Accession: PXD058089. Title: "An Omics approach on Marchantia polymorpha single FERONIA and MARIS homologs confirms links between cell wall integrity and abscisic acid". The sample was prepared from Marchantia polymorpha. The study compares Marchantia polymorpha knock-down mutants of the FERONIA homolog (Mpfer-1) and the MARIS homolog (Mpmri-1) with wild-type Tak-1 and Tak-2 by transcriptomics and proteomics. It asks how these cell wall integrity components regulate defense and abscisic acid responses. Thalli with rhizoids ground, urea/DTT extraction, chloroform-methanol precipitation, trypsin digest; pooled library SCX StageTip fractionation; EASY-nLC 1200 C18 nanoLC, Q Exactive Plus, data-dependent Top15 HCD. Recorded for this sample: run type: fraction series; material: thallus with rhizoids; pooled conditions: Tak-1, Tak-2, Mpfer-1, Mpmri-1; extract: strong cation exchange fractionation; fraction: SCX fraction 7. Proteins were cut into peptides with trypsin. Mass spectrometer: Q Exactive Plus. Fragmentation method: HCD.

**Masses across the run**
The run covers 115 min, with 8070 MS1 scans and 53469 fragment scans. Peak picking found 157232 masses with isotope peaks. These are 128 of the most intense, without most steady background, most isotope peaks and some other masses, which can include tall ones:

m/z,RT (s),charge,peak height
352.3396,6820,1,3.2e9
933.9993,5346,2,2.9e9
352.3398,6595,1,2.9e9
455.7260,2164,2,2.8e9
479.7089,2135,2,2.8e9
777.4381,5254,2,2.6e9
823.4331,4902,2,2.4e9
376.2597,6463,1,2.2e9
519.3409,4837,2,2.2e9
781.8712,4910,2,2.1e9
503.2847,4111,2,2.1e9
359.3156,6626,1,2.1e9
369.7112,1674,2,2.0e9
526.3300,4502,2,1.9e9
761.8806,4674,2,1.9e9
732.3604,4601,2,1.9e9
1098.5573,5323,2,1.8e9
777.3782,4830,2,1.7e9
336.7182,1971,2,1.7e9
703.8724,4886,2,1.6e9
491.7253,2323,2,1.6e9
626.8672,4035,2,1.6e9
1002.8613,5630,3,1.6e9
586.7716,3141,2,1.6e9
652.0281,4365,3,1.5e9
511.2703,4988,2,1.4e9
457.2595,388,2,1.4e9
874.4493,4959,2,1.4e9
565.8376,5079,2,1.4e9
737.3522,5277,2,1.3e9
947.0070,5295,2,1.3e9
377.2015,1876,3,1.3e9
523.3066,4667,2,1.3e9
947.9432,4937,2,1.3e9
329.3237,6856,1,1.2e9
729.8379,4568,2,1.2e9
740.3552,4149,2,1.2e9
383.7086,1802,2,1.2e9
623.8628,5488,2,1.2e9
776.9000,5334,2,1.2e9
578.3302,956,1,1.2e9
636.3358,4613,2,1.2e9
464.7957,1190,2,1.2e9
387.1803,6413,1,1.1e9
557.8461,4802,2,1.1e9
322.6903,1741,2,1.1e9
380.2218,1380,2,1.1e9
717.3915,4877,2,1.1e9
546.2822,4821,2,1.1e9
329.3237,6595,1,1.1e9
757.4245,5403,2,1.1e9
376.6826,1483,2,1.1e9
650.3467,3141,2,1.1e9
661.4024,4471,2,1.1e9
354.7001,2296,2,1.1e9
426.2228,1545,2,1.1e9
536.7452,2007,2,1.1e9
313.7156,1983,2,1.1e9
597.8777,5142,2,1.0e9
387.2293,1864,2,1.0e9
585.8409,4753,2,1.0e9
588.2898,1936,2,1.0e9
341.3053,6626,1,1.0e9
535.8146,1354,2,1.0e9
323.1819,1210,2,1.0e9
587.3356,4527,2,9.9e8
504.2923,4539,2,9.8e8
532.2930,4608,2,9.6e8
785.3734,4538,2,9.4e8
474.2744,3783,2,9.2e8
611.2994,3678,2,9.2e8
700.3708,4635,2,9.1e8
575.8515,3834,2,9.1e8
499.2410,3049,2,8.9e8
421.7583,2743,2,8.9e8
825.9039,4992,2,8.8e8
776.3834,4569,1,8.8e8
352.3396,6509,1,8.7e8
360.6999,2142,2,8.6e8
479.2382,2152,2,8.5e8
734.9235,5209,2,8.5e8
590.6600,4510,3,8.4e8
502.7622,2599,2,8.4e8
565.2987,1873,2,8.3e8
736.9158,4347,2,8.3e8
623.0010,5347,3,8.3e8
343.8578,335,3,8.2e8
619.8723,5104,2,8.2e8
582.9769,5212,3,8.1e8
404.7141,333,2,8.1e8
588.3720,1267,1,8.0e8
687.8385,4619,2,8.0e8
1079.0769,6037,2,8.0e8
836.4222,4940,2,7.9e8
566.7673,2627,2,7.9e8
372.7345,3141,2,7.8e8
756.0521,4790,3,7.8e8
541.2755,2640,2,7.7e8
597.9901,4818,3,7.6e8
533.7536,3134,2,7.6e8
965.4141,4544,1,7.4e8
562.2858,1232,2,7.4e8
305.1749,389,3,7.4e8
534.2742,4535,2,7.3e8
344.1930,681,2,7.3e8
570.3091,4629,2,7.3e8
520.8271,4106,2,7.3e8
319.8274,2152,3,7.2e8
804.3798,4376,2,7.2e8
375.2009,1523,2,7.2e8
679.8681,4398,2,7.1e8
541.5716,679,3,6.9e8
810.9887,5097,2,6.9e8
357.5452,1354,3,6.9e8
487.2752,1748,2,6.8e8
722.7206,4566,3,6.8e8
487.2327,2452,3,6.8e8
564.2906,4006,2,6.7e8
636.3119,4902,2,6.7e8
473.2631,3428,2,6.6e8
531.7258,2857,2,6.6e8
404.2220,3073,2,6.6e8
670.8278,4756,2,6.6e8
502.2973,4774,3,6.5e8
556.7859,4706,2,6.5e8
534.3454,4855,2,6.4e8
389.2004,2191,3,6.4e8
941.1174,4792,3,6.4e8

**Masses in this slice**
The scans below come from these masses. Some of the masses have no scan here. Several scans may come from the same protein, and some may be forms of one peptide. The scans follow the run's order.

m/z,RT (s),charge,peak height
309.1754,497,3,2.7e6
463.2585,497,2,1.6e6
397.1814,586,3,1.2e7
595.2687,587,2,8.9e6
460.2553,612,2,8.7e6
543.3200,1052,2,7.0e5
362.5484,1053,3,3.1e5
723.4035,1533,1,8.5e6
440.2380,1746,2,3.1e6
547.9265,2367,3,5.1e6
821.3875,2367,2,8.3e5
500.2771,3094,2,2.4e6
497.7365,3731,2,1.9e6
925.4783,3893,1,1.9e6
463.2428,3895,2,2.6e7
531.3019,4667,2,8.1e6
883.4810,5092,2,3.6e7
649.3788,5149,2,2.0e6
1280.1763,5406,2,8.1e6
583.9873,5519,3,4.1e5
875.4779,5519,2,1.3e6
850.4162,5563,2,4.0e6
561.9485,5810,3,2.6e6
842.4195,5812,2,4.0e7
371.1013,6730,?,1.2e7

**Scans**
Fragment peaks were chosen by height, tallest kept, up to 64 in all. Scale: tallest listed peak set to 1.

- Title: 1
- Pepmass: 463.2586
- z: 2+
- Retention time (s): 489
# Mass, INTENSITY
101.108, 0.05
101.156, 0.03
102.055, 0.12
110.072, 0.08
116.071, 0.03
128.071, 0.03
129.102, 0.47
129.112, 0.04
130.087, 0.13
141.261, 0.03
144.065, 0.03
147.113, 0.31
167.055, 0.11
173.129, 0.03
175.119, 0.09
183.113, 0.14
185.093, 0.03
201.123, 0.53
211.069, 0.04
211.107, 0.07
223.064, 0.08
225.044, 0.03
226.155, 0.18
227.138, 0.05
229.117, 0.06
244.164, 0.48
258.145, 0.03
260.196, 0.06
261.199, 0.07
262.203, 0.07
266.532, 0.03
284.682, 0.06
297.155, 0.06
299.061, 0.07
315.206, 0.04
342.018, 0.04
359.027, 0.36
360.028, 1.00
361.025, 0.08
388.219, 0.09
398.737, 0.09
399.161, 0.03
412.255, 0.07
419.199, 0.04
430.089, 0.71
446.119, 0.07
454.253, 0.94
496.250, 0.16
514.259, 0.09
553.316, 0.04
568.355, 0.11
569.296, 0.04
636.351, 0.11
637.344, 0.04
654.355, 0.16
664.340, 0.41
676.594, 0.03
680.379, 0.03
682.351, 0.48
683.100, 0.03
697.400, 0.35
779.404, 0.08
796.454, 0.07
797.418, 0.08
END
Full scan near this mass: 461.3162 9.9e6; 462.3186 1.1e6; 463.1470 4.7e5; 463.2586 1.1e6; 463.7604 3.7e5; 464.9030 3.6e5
Interpretation: EVERPAPK
Match confidence: very high
From: RING-type E3 ubiquitin transferase (AXG93_3943s1300, A0A176WCU7)
Peak labels: 101.108 (immonium K); 102.055 (a1); 129.102 (y1-H2O); 129.112 (immonium R); 130.087 (y1-NH3); 147.113 (y1); 201.123 (a2); 211.107 (b2-H2O); 226.155 (y2-H2O); 227.138 (y2-NH3); 229.117 (b2); 244.164 (y2); 284.682 (y5²⁺); 297.155 (b5-H2O²⁺); 315.206 (y3); 398.737 (y7²⁺); 412.255 (y4); 454.253 (prec-H2O²⁺); 496.250 (b4-H2O); 514.259 (b4); 568.355 (y5); 654.355 (a6); 664.340 (b6-H2O); 680.379 (y6-NH3); 682.351 (b6); 697.400 (y6); 779.404 (b7); 796.454 (y7)

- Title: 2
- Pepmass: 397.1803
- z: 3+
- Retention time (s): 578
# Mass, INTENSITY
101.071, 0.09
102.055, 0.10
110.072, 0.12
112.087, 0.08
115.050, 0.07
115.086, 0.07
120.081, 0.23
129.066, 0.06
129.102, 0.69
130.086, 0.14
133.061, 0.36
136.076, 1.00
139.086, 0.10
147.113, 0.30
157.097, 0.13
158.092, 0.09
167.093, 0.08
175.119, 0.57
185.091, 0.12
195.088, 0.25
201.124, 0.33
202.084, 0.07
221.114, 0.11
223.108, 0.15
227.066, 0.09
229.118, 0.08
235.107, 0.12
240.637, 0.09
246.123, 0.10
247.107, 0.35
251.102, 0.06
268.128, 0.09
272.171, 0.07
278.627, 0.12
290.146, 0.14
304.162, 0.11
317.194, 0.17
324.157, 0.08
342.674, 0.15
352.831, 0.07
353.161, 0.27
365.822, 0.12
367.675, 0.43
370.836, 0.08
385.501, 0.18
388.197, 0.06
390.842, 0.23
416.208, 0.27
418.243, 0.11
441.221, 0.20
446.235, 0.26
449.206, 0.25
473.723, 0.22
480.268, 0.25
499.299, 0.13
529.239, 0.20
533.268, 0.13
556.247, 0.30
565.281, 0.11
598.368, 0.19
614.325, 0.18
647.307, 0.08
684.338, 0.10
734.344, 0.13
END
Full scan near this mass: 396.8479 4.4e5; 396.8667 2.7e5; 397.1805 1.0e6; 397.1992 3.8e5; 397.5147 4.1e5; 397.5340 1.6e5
Interpretation: DQDFKDHER
Match confidence: very high
From: Uncharacterized protein (AXG93_1504s1200, A0A176VN49)
Peak labels: 101.071 (immonium Q); 102.055 (immonium E); 110.072 (immonium H); 112.087 (immonium R-NH3); 120.081 (immonium F); 158.092 (y1-NH3); 175.119 (y1); 221.114 (y3²⁺); 227.066 (b2-NH3); 278.627 (y4²⁺); 304.162 (y2); 342.674 (y5²⁺); 416.208 (y6²⁺); 441.221 (y3); 473.723 (y7²⁺); 529.239 (y8-NH3²⁺); 556.247 (y4); 684.338 (y5)

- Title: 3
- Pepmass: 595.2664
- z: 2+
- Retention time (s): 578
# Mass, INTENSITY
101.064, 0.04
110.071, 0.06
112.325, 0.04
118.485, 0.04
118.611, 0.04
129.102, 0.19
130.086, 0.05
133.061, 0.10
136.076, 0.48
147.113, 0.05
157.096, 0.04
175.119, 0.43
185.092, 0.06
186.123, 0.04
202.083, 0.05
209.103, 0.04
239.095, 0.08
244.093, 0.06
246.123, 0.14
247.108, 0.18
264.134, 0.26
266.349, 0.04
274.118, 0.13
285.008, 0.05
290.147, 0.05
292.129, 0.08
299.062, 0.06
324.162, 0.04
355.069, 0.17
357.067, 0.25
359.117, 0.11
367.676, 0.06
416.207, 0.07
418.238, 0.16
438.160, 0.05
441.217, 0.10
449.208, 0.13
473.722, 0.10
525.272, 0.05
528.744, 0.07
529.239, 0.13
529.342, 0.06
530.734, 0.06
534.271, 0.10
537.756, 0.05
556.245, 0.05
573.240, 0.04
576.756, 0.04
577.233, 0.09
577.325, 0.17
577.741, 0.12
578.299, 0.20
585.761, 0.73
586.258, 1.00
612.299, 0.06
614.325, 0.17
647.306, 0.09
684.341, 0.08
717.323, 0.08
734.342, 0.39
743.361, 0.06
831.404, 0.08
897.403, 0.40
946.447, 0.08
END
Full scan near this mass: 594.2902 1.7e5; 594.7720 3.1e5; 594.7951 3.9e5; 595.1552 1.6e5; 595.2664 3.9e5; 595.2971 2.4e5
The same neutral mass as scan 2, at another charge and at about the same time. Shared peaks include scan 2's y1, y3, y4, y5, y6²⁺ and y7²⁺.
Interpretation: DQDFKDHER
Match confidence: high
From: Uncharacterized protein (AXG93_1504s1200, A0A176VN49)
Peak labels: 110.071 (immonium H); 175.119 (y1); 244.093 (b2); 359.117 (b3); 416.207 (y6²⁺); 441.217 (y3); 473.722 (y7²⁺); 528.744 (y8-H2O²⁺); 529.239 (y8-NH3²⁺); 537.756 (y8²⁺); 556.245 (y4); 586.258 (prec-H2O²⁺); 684.341 (y5); 831.404 (y6); 946.447 (y7)
Likely co-fragmented peptide: QYYSNDKDR [z=2] - 290.147 (y2); 292.129 (b2); 418.238 (y3); 647.306 (y5); 734.342 (y6); 897.403 (y7)

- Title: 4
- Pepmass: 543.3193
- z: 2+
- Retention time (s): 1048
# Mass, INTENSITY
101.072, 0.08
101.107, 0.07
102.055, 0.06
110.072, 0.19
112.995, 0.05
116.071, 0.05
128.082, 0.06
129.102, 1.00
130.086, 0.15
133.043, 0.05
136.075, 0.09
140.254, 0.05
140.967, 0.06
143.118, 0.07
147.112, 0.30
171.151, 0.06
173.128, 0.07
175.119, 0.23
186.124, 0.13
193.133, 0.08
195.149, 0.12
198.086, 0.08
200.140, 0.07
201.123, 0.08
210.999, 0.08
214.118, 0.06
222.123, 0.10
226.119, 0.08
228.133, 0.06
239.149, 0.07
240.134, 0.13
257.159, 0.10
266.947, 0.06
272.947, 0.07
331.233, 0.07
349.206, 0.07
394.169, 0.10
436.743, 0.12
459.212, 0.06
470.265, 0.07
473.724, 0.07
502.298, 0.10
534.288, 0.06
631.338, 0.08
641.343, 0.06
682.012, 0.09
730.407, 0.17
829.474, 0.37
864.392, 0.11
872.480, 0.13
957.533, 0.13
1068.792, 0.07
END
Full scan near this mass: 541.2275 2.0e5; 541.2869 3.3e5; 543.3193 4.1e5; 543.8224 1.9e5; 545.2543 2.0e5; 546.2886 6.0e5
Interpretation: KQVVEGNLAK
Match confidence: very high
From: Uncharacterized protein (AXG93_1504s1200, A0A176VN49)
Peak labels: 101.072 (immonium Q); 101.107 (a1); 102.055 (immonium E); 129.102 (y1-H2O); 130.086 (y1-NH3); 147.112 (y1); 200.140 (y2-H2O); 201.123 (y2-NH3); 239.149 (b2-H2O); 240.134 (b2-NH3); 257.159 (b2); 331.233 (y3); 470.265 (b9²⁺); 502.298 (y5); 631.338 (y6); 730.407 (y7); 829.474 (y8); 957.533 (y9)

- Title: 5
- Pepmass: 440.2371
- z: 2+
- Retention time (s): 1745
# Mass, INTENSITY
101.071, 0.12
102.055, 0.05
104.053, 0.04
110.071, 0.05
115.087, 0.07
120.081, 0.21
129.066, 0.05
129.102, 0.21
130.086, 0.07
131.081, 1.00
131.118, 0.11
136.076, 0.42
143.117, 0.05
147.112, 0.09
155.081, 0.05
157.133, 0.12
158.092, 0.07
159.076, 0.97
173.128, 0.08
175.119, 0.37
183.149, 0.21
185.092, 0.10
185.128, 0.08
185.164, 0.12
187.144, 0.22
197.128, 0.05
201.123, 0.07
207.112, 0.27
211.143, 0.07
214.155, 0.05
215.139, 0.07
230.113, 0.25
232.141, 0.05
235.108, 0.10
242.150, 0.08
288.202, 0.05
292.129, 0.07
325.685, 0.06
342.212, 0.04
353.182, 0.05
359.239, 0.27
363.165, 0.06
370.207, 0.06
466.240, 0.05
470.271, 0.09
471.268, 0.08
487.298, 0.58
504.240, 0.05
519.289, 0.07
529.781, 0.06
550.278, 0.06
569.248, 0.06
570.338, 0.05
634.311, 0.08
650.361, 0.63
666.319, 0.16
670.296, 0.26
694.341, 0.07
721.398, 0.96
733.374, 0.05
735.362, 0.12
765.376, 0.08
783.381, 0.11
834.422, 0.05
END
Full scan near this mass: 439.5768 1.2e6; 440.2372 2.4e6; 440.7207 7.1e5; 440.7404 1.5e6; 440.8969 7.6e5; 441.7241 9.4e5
Interpretation: SAAYQALR
Match confidence: high
From: Uncharacterized protein (AXG93_1504s1200, A0A176VN49)
Peak labels: 101.071 (immonium Q); 131.081 (a2); 136.076 (immonium Y); 157.133 (internal-AL-CO); 158.092 (y1-NH3); 159.076 (b2); 175.119 (y1); 185.128 (internal-AL); 207.112 (internal-AY-CO); 230.113 (b3); 235.108 (internal-AY); 288.202 (y2); 292.129 (internal-YQ); 325.685 (y5²⁺); 342.212 (y3-NH3); 359.239 (y3); 363.165 (internal-AYQ); 470.271 (y4-NH3); 487.298 (y4); 650.361 (y5); 721.398 (y6)

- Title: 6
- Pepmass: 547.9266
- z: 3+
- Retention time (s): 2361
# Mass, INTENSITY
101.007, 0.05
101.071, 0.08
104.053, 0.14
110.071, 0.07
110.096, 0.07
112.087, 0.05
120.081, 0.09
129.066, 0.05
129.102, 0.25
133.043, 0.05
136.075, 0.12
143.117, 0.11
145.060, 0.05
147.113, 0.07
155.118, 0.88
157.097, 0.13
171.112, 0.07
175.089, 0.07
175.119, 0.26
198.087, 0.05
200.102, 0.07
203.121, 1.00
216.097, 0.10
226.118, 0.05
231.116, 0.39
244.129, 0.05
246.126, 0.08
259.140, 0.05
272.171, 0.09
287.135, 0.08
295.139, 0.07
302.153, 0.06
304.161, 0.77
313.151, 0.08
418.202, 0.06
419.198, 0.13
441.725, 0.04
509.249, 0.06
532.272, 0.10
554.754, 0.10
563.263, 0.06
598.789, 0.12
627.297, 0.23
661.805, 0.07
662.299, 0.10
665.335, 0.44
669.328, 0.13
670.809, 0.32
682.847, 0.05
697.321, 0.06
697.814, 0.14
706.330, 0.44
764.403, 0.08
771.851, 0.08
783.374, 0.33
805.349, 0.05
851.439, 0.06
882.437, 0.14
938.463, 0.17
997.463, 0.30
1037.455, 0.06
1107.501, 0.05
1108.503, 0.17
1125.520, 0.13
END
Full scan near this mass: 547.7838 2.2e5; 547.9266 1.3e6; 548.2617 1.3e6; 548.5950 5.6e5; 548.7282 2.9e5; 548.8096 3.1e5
Interpretation: VMASGAQDVNHLDER
Match confidence: very high
From: Gfo/Idh/MocA-like oxidoreductase N-terminal domain-containing protein (AXG93_673s1390, A0A176WKX9)
Peak labels: 101.071 (immonium Q); 104.053 (immonium M); 110.071 (immonium H); 112.087 (immonium R-NH3); 129.066 (internal-GA); 145.060 (internal-SG); 175.119 (y1); 198.087 (internal-ASG-H2O); 200.102 (internal-AQ); 203.121 (a2); 216.097 (internal-ASG); 231.116 (b2); 287.135 (y2-NH3); 302.153 (b3); 304.161 (y2); 441.725 (y7²⁺); 532.272 (y4); 554.754 (y9-NH3²⁺); 563.263 (y9²⁺); 598.789 (y10²⁺); 627.297 (y11²⁺); 661.805 (y12-H2O²⁺); 662.299 (y12-NH3²⁺); 669.328 (y5); 670.809 (y12²⁺); 697.321 (y13-H2O²⁺); 697.814 (y13-NH3²⁺); 706.330 (y13²⁺); 771.851 (y14²⁺); 783.374 (y6); 882.437 (y7); 997.463 (y8); 1107.501 (y9-H2O); 1108.503 (y9-NH3); 1125.520 (y9)

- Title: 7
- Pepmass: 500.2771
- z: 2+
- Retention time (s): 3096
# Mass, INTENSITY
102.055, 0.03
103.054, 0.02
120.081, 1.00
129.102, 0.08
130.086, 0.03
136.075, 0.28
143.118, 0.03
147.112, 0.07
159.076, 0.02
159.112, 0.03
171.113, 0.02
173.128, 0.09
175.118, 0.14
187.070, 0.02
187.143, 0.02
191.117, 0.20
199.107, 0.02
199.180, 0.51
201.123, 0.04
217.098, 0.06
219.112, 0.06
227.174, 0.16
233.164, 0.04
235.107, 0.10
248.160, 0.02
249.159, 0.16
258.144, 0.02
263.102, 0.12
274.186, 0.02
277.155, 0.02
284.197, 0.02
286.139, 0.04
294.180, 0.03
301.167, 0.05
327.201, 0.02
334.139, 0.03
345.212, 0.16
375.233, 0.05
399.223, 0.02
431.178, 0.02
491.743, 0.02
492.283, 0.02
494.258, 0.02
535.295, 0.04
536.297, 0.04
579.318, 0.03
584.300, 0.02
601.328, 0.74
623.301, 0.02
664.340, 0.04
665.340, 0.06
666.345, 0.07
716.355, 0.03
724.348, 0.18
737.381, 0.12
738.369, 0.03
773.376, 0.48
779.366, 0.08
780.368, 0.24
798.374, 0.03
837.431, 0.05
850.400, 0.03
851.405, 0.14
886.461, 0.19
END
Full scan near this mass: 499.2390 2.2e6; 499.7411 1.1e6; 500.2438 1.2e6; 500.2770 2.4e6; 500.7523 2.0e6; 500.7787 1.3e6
Interpretation: ILGDPESIR
Match confidence: very high
From: Uncharacterized protein (AXG93_1504s1200, A0A176VN49)
Peak labels: 102.055 (immonium E); 175.118 (y1); 199.180 (a2); 227.174 (b2); 284.197 (b3); 286.139 (internal-LGD); 301.167 (y5²⁺); 375.233 (y3); 399.223 (b4); 584.300 (y5-NH3); 601.328 (y5); 716.355 (y6); 773.376 (y7); 886.461 (y8)
Likely co-fragmented peptide: FADENFVR [z=2] - 219.112 (b2); 274.186 (y2); 334.139 (b3); 535.295 (y4); 664.340 (y5); 779.366 (y6); 850.400 (y7)

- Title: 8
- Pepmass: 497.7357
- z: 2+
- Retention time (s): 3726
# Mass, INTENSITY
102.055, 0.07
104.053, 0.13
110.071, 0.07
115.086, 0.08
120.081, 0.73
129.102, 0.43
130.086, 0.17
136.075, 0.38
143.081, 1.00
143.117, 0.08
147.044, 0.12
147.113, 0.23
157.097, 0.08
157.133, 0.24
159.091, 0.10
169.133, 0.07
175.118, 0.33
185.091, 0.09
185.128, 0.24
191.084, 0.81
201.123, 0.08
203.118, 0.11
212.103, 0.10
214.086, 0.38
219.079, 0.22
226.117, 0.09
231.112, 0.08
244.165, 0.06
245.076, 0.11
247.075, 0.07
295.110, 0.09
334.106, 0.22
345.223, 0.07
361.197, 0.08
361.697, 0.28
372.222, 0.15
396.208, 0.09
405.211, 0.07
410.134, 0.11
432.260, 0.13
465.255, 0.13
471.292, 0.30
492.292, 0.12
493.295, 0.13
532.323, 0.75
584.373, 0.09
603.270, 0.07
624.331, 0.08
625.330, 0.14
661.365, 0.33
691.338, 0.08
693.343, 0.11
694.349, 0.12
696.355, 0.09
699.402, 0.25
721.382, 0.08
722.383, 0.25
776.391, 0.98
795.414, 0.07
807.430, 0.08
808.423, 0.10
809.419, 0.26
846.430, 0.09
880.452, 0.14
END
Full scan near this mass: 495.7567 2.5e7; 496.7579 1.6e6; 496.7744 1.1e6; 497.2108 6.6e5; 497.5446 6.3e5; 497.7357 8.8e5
Interpretation: SMDEPFLR
Match confidence: very high
From: Uncharacterized protein (AXG93_1504s1200, A0A176VN49)
Peak labels: 102.055 (immonium E); 104.053 (immonium M); 120.081 (immonium F); 175.118 (y1); 191.084 (a2); 219.079 (b2); 334.106 (b3); 532.323 (y4); 661.365 (y5); 776.391 (y6)

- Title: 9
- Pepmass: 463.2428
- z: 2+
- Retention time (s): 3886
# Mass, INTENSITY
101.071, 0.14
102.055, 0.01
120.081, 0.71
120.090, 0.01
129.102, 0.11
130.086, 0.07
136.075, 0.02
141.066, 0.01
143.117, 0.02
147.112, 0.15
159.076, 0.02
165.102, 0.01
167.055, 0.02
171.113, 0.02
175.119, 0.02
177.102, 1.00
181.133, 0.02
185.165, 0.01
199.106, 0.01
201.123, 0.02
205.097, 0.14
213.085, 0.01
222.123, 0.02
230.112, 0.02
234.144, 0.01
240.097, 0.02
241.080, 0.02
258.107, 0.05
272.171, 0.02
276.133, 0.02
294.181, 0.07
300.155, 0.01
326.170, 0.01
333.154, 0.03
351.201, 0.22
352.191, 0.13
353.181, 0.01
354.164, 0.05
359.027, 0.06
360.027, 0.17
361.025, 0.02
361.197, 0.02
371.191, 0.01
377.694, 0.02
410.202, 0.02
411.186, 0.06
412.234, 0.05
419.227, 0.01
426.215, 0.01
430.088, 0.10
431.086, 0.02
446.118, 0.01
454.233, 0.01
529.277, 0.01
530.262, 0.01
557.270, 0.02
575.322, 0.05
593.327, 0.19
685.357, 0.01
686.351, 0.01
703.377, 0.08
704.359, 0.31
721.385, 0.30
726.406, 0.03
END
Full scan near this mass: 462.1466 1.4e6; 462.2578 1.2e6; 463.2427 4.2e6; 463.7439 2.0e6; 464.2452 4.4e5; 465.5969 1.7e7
Interpretation: GFQELGFK
Match confidence: high
From: Carbamoyl phosphate synthase arginine-specific large chain, chloroplastic (AXG93_1587s1090, A0A176WNZ6)
Peak labels: 101.071 (immonium Q); 102.055 (immonium E); 120.081 (immonium F); 129.102 (y1-H2O); 130.086 (y1-NH3); 143.117 (internal-LG-CO); 147.112 (y1); 171.113 (internal-LG); 177.102 (a2); 205.097 (b2); 230.112 (internal-QE-CO); 240.097 (internal-QE-H2O); 258.107 (internal-QE); 276.133 (internal-FQ); 294.181 (y2); 300.155 (internal-ELG); 333.154 (b3); 351.201 (y3); 352.191 (y6-H2O²⁺); 353.181 (internal-QEL-H2O); 361.197 (y6²⁺); 371.191 (internal-QEL); 426.215 (y7-NH3²⁺); 454.233 (prec-H2O²⁺); 557.270 (b5-H2O); 575.322 (y5-H2O); 593.327 (y5); 703.377 (y6-H2O); 704.359 (y6-NH3); 721.385 (y6)

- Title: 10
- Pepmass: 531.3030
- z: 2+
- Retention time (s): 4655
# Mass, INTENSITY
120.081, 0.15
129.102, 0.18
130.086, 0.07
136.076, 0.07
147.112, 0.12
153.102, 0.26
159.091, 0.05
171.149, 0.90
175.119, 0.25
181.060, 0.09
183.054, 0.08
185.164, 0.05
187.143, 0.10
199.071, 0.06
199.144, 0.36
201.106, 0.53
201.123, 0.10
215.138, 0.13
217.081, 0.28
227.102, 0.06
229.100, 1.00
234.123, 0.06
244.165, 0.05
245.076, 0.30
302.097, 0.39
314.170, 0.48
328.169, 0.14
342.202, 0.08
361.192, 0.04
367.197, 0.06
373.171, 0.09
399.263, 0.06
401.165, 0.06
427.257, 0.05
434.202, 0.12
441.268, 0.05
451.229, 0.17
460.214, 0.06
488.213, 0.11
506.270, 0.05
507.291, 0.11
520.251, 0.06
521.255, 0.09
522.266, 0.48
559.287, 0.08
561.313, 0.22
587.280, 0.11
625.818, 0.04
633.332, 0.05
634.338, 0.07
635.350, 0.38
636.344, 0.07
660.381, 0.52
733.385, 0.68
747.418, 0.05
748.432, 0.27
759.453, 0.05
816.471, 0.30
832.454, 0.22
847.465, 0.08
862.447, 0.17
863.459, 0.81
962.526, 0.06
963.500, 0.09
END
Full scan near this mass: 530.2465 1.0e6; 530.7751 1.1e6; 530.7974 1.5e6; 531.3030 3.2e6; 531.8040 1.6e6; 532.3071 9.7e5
Interpretation: VVDLVVDFR
Match confidence: very high
From: Uncharacterized protein (AXG93_2121s1150, A0A176WDJ5)
Peak labels: 120.081 (immonium F); 171.149 (a2); 175.119 (y1); 199.144 (b2); 314.170 (b3); 427.257 (b4); 635.350 (y5); 748.432 (y6); 863.459 (y7); 962.526 (y8)

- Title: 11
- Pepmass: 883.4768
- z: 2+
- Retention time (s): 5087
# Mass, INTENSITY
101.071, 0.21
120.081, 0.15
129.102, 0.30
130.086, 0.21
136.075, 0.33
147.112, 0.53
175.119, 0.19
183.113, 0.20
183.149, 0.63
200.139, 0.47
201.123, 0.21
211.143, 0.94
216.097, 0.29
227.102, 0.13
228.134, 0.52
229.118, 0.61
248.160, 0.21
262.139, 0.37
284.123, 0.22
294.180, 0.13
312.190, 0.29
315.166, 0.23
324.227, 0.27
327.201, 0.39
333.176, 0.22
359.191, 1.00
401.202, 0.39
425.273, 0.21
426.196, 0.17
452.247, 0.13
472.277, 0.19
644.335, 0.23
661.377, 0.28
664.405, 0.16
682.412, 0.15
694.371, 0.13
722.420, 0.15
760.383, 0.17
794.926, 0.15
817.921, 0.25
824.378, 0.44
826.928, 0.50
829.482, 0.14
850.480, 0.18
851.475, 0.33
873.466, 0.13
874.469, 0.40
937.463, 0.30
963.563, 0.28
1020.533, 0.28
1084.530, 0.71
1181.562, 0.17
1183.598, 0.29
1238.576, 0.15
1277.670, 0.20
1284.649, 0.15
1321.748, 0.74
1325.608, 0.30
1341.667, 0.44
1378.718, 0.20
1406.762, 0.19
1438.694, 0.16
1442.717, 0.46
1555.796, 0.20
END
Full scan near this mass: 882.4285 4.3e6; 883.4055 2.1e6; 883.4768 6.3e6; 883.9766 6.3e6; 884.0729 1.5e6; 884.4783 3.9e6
Interpretation: LPLTGTVFISM(ox)NDLTK
Match confidence: very high
From: Carbamoyl phosphate synthase arginine-specific large chain, chloroplastic (AXG93_1587s1090, A0A176WNZ6)
Peak labels: 120.081 (immonium F); 129.102 (y1-H2O); 130.086 (y1-NH3); 147.112 (y1); 183.149 (a2); 211.143 (b2); 248.160 (y2); 294.180 (internal-PLT-H2O); 312.190 (internal-PLT); 324.227 (b3); 425.273 (b4); 664.405 (b7-H2O); 682.412 (b7); 760.383 (y7-CH4SO); 794.926 (y15-CH4SO²⁺); 817.921 (y15-H2O²⁺); 824.378 (y7); 826.928 (y15²⁺); 829.482 (b8); 851.475 (prec-CH4SO²⁺); 873.466 (y8-CH4SO); 874.469 (prec-H2O²⁺); 937.463 (y8); 1020.533 (y9-CH4SO); 1084.530 (y9); 1183.598 (y10); 1277.670 (y12-CH4SO); 1284.649 (y11); 1341.667 (y12); 1378.718 (y13-CH4SO); 1442.717 (y13); 1555.796 (y14)
Likely co-fragmented peptide: LDSQPELFIHIIPDK [z=2] - 229.118 (b2); 262.139 (y2); 359.191 (y3); 472.277 (y4); 722.420 (y6); 1321.748 (y11); 1406.762 (b12)

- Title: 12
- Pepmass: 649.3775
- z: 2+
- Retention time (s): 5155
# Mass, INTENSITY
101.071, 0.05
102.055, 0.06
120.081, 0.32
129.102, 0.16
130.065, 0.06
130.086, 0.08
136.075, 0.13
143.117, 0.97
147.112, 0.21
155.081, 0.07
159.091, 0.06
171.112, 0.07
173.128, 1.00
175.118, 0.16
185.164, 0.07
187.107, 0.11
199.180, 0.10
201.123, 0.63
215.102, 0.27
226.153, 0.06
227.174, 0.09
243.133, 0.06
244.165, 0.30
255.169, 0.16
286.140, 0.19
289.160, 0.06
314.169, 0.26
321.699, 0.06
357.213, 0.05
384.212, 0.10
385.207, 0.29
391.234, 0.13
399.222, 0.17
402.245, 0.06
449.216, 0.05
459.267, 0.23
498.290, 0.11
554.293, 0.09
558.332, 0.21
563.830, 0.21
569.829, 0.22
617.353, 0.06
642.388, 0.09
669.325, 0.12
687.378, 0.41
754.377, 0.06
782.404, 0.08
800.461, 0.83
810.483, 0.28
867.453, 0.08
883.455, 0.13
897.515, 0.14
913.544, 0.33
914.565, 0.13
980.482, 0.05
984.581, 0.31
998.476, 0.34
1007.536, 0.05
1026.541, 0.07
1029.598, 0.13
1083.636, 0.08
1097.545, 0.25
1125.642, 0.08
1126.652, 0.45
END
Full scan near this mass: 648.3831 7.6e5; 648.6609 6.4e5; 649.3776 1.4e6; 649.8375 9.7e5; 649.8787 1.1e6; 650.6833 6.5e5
Interpretation: VDVAILEVGLGGR
Match confidence: very high
From: Folylpolyglutamate synthase (Mp_5g23700, A0AAF6BLK3)
Peak labels: 102.055 (immonium E); 175.118 (y1); 187.107 (a2); 215.102 (b2); 286.140 (internal-DVA); 289.160 (y3); 314.169 (b3); 357.213 (a4); 385.207 (b4); 399.222 (internal-DVAI); 402.245 (y4); 459.267 (y5); 498.290 (b5); 558.332 (y6); 687.378 (y7); 800.461 (y8); 913.544 (y9); 984.581 (y10)

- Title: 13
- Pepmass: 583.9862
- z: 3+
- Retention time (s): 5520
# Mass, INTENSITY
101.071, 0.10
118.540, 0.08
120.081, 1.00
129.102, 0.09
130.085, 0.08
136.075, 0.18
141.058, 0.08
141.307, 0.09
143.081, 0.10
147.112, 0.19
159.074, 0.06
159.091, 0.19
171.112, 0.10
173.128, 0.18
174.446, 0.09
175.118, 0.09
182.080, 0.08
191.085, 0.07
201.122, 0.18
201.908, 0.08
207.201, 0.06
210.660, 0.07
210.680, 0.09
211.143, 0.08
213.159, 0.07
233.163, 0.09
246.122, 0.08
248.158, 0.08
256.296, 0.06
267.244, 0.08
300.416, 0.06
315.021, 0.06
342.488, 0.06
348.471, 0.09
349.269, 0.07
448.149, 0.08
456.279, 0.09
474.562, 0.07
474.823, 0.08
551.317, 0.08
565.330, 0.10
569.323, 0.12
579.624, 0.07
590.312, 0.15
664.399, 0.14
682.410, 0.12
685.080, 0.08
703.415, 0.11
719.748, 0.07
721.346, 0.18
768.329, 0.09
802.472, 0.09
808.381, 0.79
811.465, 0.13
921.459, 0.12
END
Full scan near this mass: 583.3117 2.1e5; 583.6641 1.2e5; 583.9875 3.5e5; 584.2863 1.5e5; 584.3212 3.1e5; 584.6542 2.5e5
Compared with scan 11, the neutral mass is about 16.00 Da lighter. Shared peaks include scan 11's b2, b7, y1 and y2. Moved by the same mass: scan 11's y7 to 808.381, y8 to 921.459.
Interpretation: LPLTGTVFISMNDLTK
Match confidence: very high
From: Carbamoyl phosphate synthase arginine-specific large chain, chloroplastic (AXG93_1587s1090, A0A176WNZ6)
Peak labels: 120.081 (immonium F); 129.102 (y1-H2O); 130.085 (y1-NH3); 147.112 (y1); 159.074 (internal-TG); 173.128 (internal-TV-CO); 201.122 (internal-TV); 211.143 (b2); 248.158 (y2); 448.149 (internal-SMND); 565.330 (b6-H2O); 569.323 (internal-PLTGTV); 590.312 (y5); 664.399 (b7-H2O); 682.410 (b7); 721.346 (y6); 808.381 (y7); 811.465 (b8-H2O); 921.459 (y8)

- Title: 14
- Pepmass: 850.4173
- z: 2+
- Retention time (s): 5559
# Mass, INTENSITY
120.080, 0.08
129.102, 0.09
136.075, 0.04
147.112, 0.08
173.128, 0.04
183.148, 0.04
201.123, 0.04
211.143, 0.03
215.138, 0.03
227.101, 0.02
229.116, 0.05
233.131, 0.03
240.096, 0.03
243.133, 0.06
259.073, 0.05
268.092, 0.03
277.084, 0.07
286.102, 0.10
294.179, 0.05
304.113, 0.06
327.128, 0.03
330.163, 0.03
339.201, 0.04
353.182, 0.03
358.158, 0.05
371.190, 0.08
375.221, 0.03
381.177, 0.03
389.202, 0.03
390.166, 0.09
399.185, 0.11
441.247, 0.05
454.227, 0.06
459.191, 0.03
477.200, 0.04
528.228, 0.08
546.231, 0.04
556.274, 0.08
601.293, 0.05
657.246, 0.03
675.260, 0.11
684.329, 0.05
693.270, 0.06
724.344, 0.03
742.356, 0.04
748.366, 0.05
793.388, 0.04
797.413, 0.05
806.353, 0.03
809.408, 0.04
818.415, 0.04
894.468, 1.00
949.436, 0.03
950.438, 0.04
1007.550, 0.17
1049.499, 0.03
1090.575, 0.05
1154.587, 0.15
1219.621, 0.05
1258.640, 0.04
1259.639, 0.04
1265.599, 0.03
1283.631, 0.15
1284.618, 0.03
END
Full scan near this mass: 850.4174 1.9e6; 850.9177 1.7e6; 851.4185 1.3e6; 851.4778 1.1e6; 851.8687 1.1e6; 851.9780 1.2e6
Interpretation: ESSLEM(ox)IPLQDFFK
Match confidence: very high
From: Carbamoyl phosphate synthase arginine-specific large chain, chloroplastic (AXG93_1587s1090, A0A176WNZ6)
Peak labels: 120.080 (immonium F); 129.102 (y1-H2O); 147.112 (y1); 173.128 (internal-SL-CO); 183.148 (internal-IP-CO); 201.123 (internal-SL); 211.143 (internal-IP); 215.138 (internal-LE-CO); 243.133 (internal-LE); 259.073 (internal-EM(ox)-H2O); 277.084 (internal-EM(ox)); 286.102 (b3-H2O); 294.179 (y2); 304.113 (b3); 330.163 (internal-SLE); 339.201 (internal-PLQ); 390.166 (internal-LEM(ox)); 399.185 (b4-H2O); 441.247 (y3); 454.227 (internal-PLQD); 477.200 (internal-SLEM(ox)); 528.228 (b5-H2O); 546.231 (b5); 556.274 (y4); 601.293 (internal-PLQDF); 675.260 (b6-H2O); 684.329 (y5); 693.270 (b6); 742.356 (b7-CH4SO); 748.366 (internal-PLQDFF); 797.413 (y6); 806.353 (b7); 818.415 (prec-CH4SO²⁺); 894.468 (y7); 1007.550 (y8); 1154.587 (y9); 1219.621 (y10-CH4SO); 1283.631 (y10)

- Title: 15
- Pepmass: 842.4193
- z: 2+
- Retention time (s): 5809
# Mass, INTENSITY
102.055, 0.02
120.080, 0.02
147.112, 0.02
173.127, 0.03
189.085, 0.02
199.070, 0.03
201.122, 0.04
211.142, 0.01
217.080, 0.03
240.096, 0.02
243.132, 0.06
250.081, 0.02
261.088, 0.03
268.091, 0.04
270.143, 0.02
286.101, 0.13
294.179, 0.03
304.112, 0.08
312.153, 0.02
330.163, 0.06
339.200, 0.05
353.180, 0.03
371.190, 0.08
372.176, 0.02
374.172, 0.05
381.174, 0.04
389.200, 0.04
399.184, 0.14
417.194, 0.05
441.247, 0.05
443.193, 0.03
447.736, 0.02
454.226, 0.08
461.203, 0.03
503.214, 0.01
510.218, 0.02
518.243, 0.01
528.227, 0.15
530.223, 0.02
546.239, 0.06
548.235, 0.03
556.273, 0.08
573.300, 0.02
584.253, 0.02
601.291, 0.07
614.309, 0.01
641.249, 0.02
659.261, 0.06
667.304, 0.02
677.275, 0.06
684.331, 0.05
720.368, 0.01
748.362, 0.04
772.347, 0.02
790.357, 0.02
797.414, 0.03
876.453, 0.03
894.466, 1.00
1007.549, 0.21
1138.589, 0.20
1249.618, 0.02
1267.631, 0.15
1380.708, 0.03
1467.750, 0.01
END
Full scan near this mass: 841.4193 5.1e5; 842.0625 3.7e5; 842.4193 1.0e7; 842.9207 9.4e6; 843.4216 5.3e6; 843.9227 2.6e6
Relative to scan 14, this peptide measures about 16.00 Da lighter. Shared peaks include scan 14's y1, y2, y3, y4, y5, y6, y7 and y8. Moved by the same mass: scan 14's b6 to 677.275, b7 to 790.357, y9 to 1138.589, y10 to 1267.631.
Interpretation: ESSLEMIPLQDFFK
Match confidence: very high
From: Carbamoyl phosphate synthase arginine-specific large chain, chloroplastic (AXG93_1587s1090, A0A176WNZ6)
Peak labels: 102.055 (a1); 120.080 (immonium F); 147.112 (y1); 173.127 (internal-SL-CO); 189.085 (a2); 199.070 (b2-H2O); 201.122 (internal-SL); 211.142 (internal-IP); 217.080 (b2); 243.132 (internal-LE); 261.088 (internal-EM); 286.101 (b3-H2O); 294.179 (y2); 304.112 (b3); 312.153 (internal-SLE-H2O); 330.163 (internal-SLE); 339.200 (internal-PLQ); 374.172 (internal-LEM); 389.200 (a4); 399.184 (b4-H2O); 417.194 (b4); 441.247 (y3); 447.736 (y7²⁺); 454.226 (internal-PLQD); 461.203 (internal-SLEM); 518.243 (a5); 528.227 (b5-H2O); 546.239 (b5); 556.273 (y4); 601.291 (internal-PLQDF); 659.261 (b6-H2O); 667.304 (y5-NH3); 677.275 (b6); 684.331 (y5); 748.362 (internal-PLQDFF); 772.347 (b7-H2O); 790.357 (b7); 797.414 (y6); 876.453 (y7-H2O); 894.466 (y7); 1007.549 (y8); 1138.589 (y9); 1249.618 (y10-H2O); 1267.631 (y10); 1380.708 (y11); 1467.750 (y12)

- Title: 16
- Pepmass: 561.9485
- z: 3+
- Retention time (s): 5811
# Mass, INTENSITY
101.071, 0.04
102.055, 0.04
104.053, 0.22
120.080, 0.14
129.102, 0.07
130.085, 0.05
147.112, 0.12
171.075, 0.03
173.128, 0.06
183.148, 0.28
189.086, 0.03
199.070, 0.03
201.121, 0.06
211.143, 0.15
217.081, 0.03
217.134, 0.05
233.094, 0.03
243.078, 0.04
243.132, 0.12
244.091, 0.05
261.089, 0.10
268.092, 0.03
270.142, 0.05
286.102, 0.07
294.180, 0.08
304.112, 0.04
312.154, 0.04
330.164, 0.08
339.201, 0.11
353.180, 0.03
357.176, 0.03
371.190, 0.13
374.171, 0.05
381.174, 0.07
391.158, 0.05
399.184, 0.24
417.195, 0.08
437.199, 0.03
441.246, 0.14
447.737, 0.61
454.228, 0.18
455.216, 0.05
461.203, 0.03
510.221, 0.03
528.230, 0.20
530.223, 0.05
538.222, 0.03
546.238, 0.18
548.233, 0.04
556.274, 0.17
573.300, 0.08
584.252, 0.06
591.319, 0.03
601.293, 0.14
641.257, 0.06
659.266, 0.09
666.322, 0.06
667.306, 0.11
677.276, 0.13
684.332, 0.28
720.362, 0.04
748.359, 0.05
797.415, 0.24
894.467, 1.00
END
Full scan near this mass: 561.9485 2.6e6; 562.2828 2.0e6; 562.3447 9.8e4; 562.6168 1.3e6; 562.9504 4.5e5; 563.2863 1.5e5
The same neutral mass as scan 15, at another charge and at about the same time. Shared peaks include scan 15's y1, y2, y3, y4, y5, y6, y7 and y7²⁺.
Interpretation: ESSLEMIPLQDFFK
Match confidence: very high
From: Carbamoyl phosphate synthase arginine-specific large chain, chloroplastic (AXG93_1587s1090, A0A176WNZ6)
Peak labels: 101.071 (immonium Q); 102.055 (a1); 104.053 (immonium M); 120.080 (immonium F); 129.102 (y1-H2O); 130.085 (y1-NH3); 147.112 (y1); 173.128 (internal-SL-CO); 183.148 (internal-IP-CO); 189.086 (a2); 199.070 (b2-H2O); 201.121 (internal-SL); 211.143 (internal-IP); 217.081 (b2); 233.094 (internal-EM-CO); 243.078 (internal-EM-H2O); 243.132 (internal-LE); 244.091 (internal-QD); 261.089 (internal-EM); 286.102 (b3-H2O); 294.180 (y2); 304.112 (b3); 312.154 (internal-SLE-H2O); 330.164 (internal-SLE); 339.201 (internal-PLQ); 357.176 (internal-LQD); 374.171 (internal-LEM); 391.158 (internal-QDF); 399.184 (b4-H2O); 417.195 (b4); 441.246 (y3); 447.737 (y7²⁺); 454.228 (internal-PLQD); 461.203 (internal-SLEM); 528.230 (b5-H2O); 538.222 (internal-QDFF); 546.238 (b5); 556.274 (y4); 601.293 (internal-PLQDF); 659.266 (b6-H2O); 666.322 (y5-H2O); 667.306 (y5-NH3); 677.276 (b6); 684.332 (y5); 748.359 (internal-PLQDFF); 797.415 (y6); 894.467 (y7)

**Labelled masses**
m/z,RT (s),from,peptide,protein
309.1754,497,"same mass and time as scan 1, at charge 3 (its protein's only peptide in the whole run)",EVERPAPK,RING-type E3 ubiquitin transferase (A0A176WCU7) (rests on one peptide)
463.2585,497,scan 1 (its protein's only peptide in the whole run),EVERPAPK,RING-type E3 ubiquitin transferase (A0A176WCU7) (rests on one peptide)
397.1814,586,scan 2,DQDFKDHER,Uncharacterized protein (A0A176VN49)
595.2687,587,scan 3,DQDFKDHER,Uncharacterized protein (A0A176VN49)
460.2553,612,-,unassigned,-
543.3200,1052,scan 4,KQVVEGNLAK,Uncharacterized protein (A0A176VN49)
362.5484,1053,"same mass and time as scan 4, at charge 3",KQVVEGNLAK,Uncharacterized protein (A0A176VN49)
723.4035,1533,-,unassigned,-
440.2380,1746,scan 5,SAAYQALR,Uncharacterized protein (A0A176VN49)
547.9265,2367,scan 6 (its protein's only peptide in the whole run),VMASGAQDVNHLDER,Gfo/Idh/MocA-like oxidoreductase N-terminal domain-containing protein (A0A176WKX9) (rests on one peptide)
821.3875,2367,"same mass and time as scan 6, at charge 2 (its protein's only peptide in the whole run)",VMASGAQDVNHLDER,Gfo/Idh/MocA-like oxidoreductase N-terminal domain-containing protein (A0A176WKX9) (rests on one peptide)
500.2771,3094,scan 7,ILGDPESIR,Uncharacterized protein (A0A176VN49)
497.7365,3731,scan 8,SMDEPFLR,Uncharacterized protein (A0A176VN49)
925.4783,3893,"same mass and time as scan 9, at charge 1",GFQELGFK,"Carbamoyl phosphate synthase arginine-specific large chain, chloroplastic (A0A176WNZ6)"
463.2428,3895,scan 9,GFQELGFK,"Carbamoyl phosphate synthase arginine-specific large chain, chloroplastic (A0A176WNZ6)"
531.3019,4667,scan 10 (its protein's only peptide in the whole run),VVDLVVDFR,Uncharacterized protein (A0A176WDJ5) (rests on one peptide)
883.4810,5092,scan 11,LPLTGTVFISM(ox)NDLTK,"Carbamoyl phosphate synthase arginine-specific large chain, chloroplastic (A0A176WNZ6)"
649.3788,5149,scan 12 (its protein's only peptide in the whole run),VDVAILEVGLGGR,Folylpolyglutamate synthase (A0AAF6BLK3) (rests on one peptide)
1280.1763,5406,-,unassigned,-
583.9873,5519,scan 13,LPLTGTVFISMNDLTK,"Carbamoyl phosphate synthase arginine-specific large chain, chloroplastic (A0A176WNZ6)"
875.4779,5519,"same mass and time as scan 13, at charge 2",LPLTGTVFISMNDLTK,"Carbamoyl phosphate synthase arginine-specific large chain, chloroplastic (A0A176WNZ6)"
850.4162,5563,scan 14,ESSLEM(ox)IPLQDFFK,"Carbamoyl phosphate synthase arginine-specific large chain, chloroplastic (A0A176WNZ6)"
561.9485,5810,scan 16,ESSLEMIPLQDFFK,"Carbamoyl phosphate synthase arginine-specific large chain, chloroplastic (A0A176WNZ6)"
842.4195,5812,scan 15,ESSLEMIPLQDFFK,"Carbamoyl phosphate synthase arginine-specific large chain, chloroplastic (A0A176WNZ6)"
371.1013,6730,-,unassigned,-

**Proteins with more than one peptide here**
- Scans 2, 3, 4, 5, 7 and 8: 5 peptides of Uncharacterized protein (AXG93_1504s1200, A0A176VN49). These scans cover residues 289-296, 622-630, 661-669, 1246-1253 and 1436-1445 of its 2187 residues.
- Scans 9, 11, 13, 14, 15 and 16: 3 peptides of Carbamoyl phosphate synthase arginine-specific large chain, chloroplastic (AXG93_1587s1090, A0A176WNZ6). These scans cover residues 1068-1083, 1092-1099 and 1189-1202 of its 1210 residues.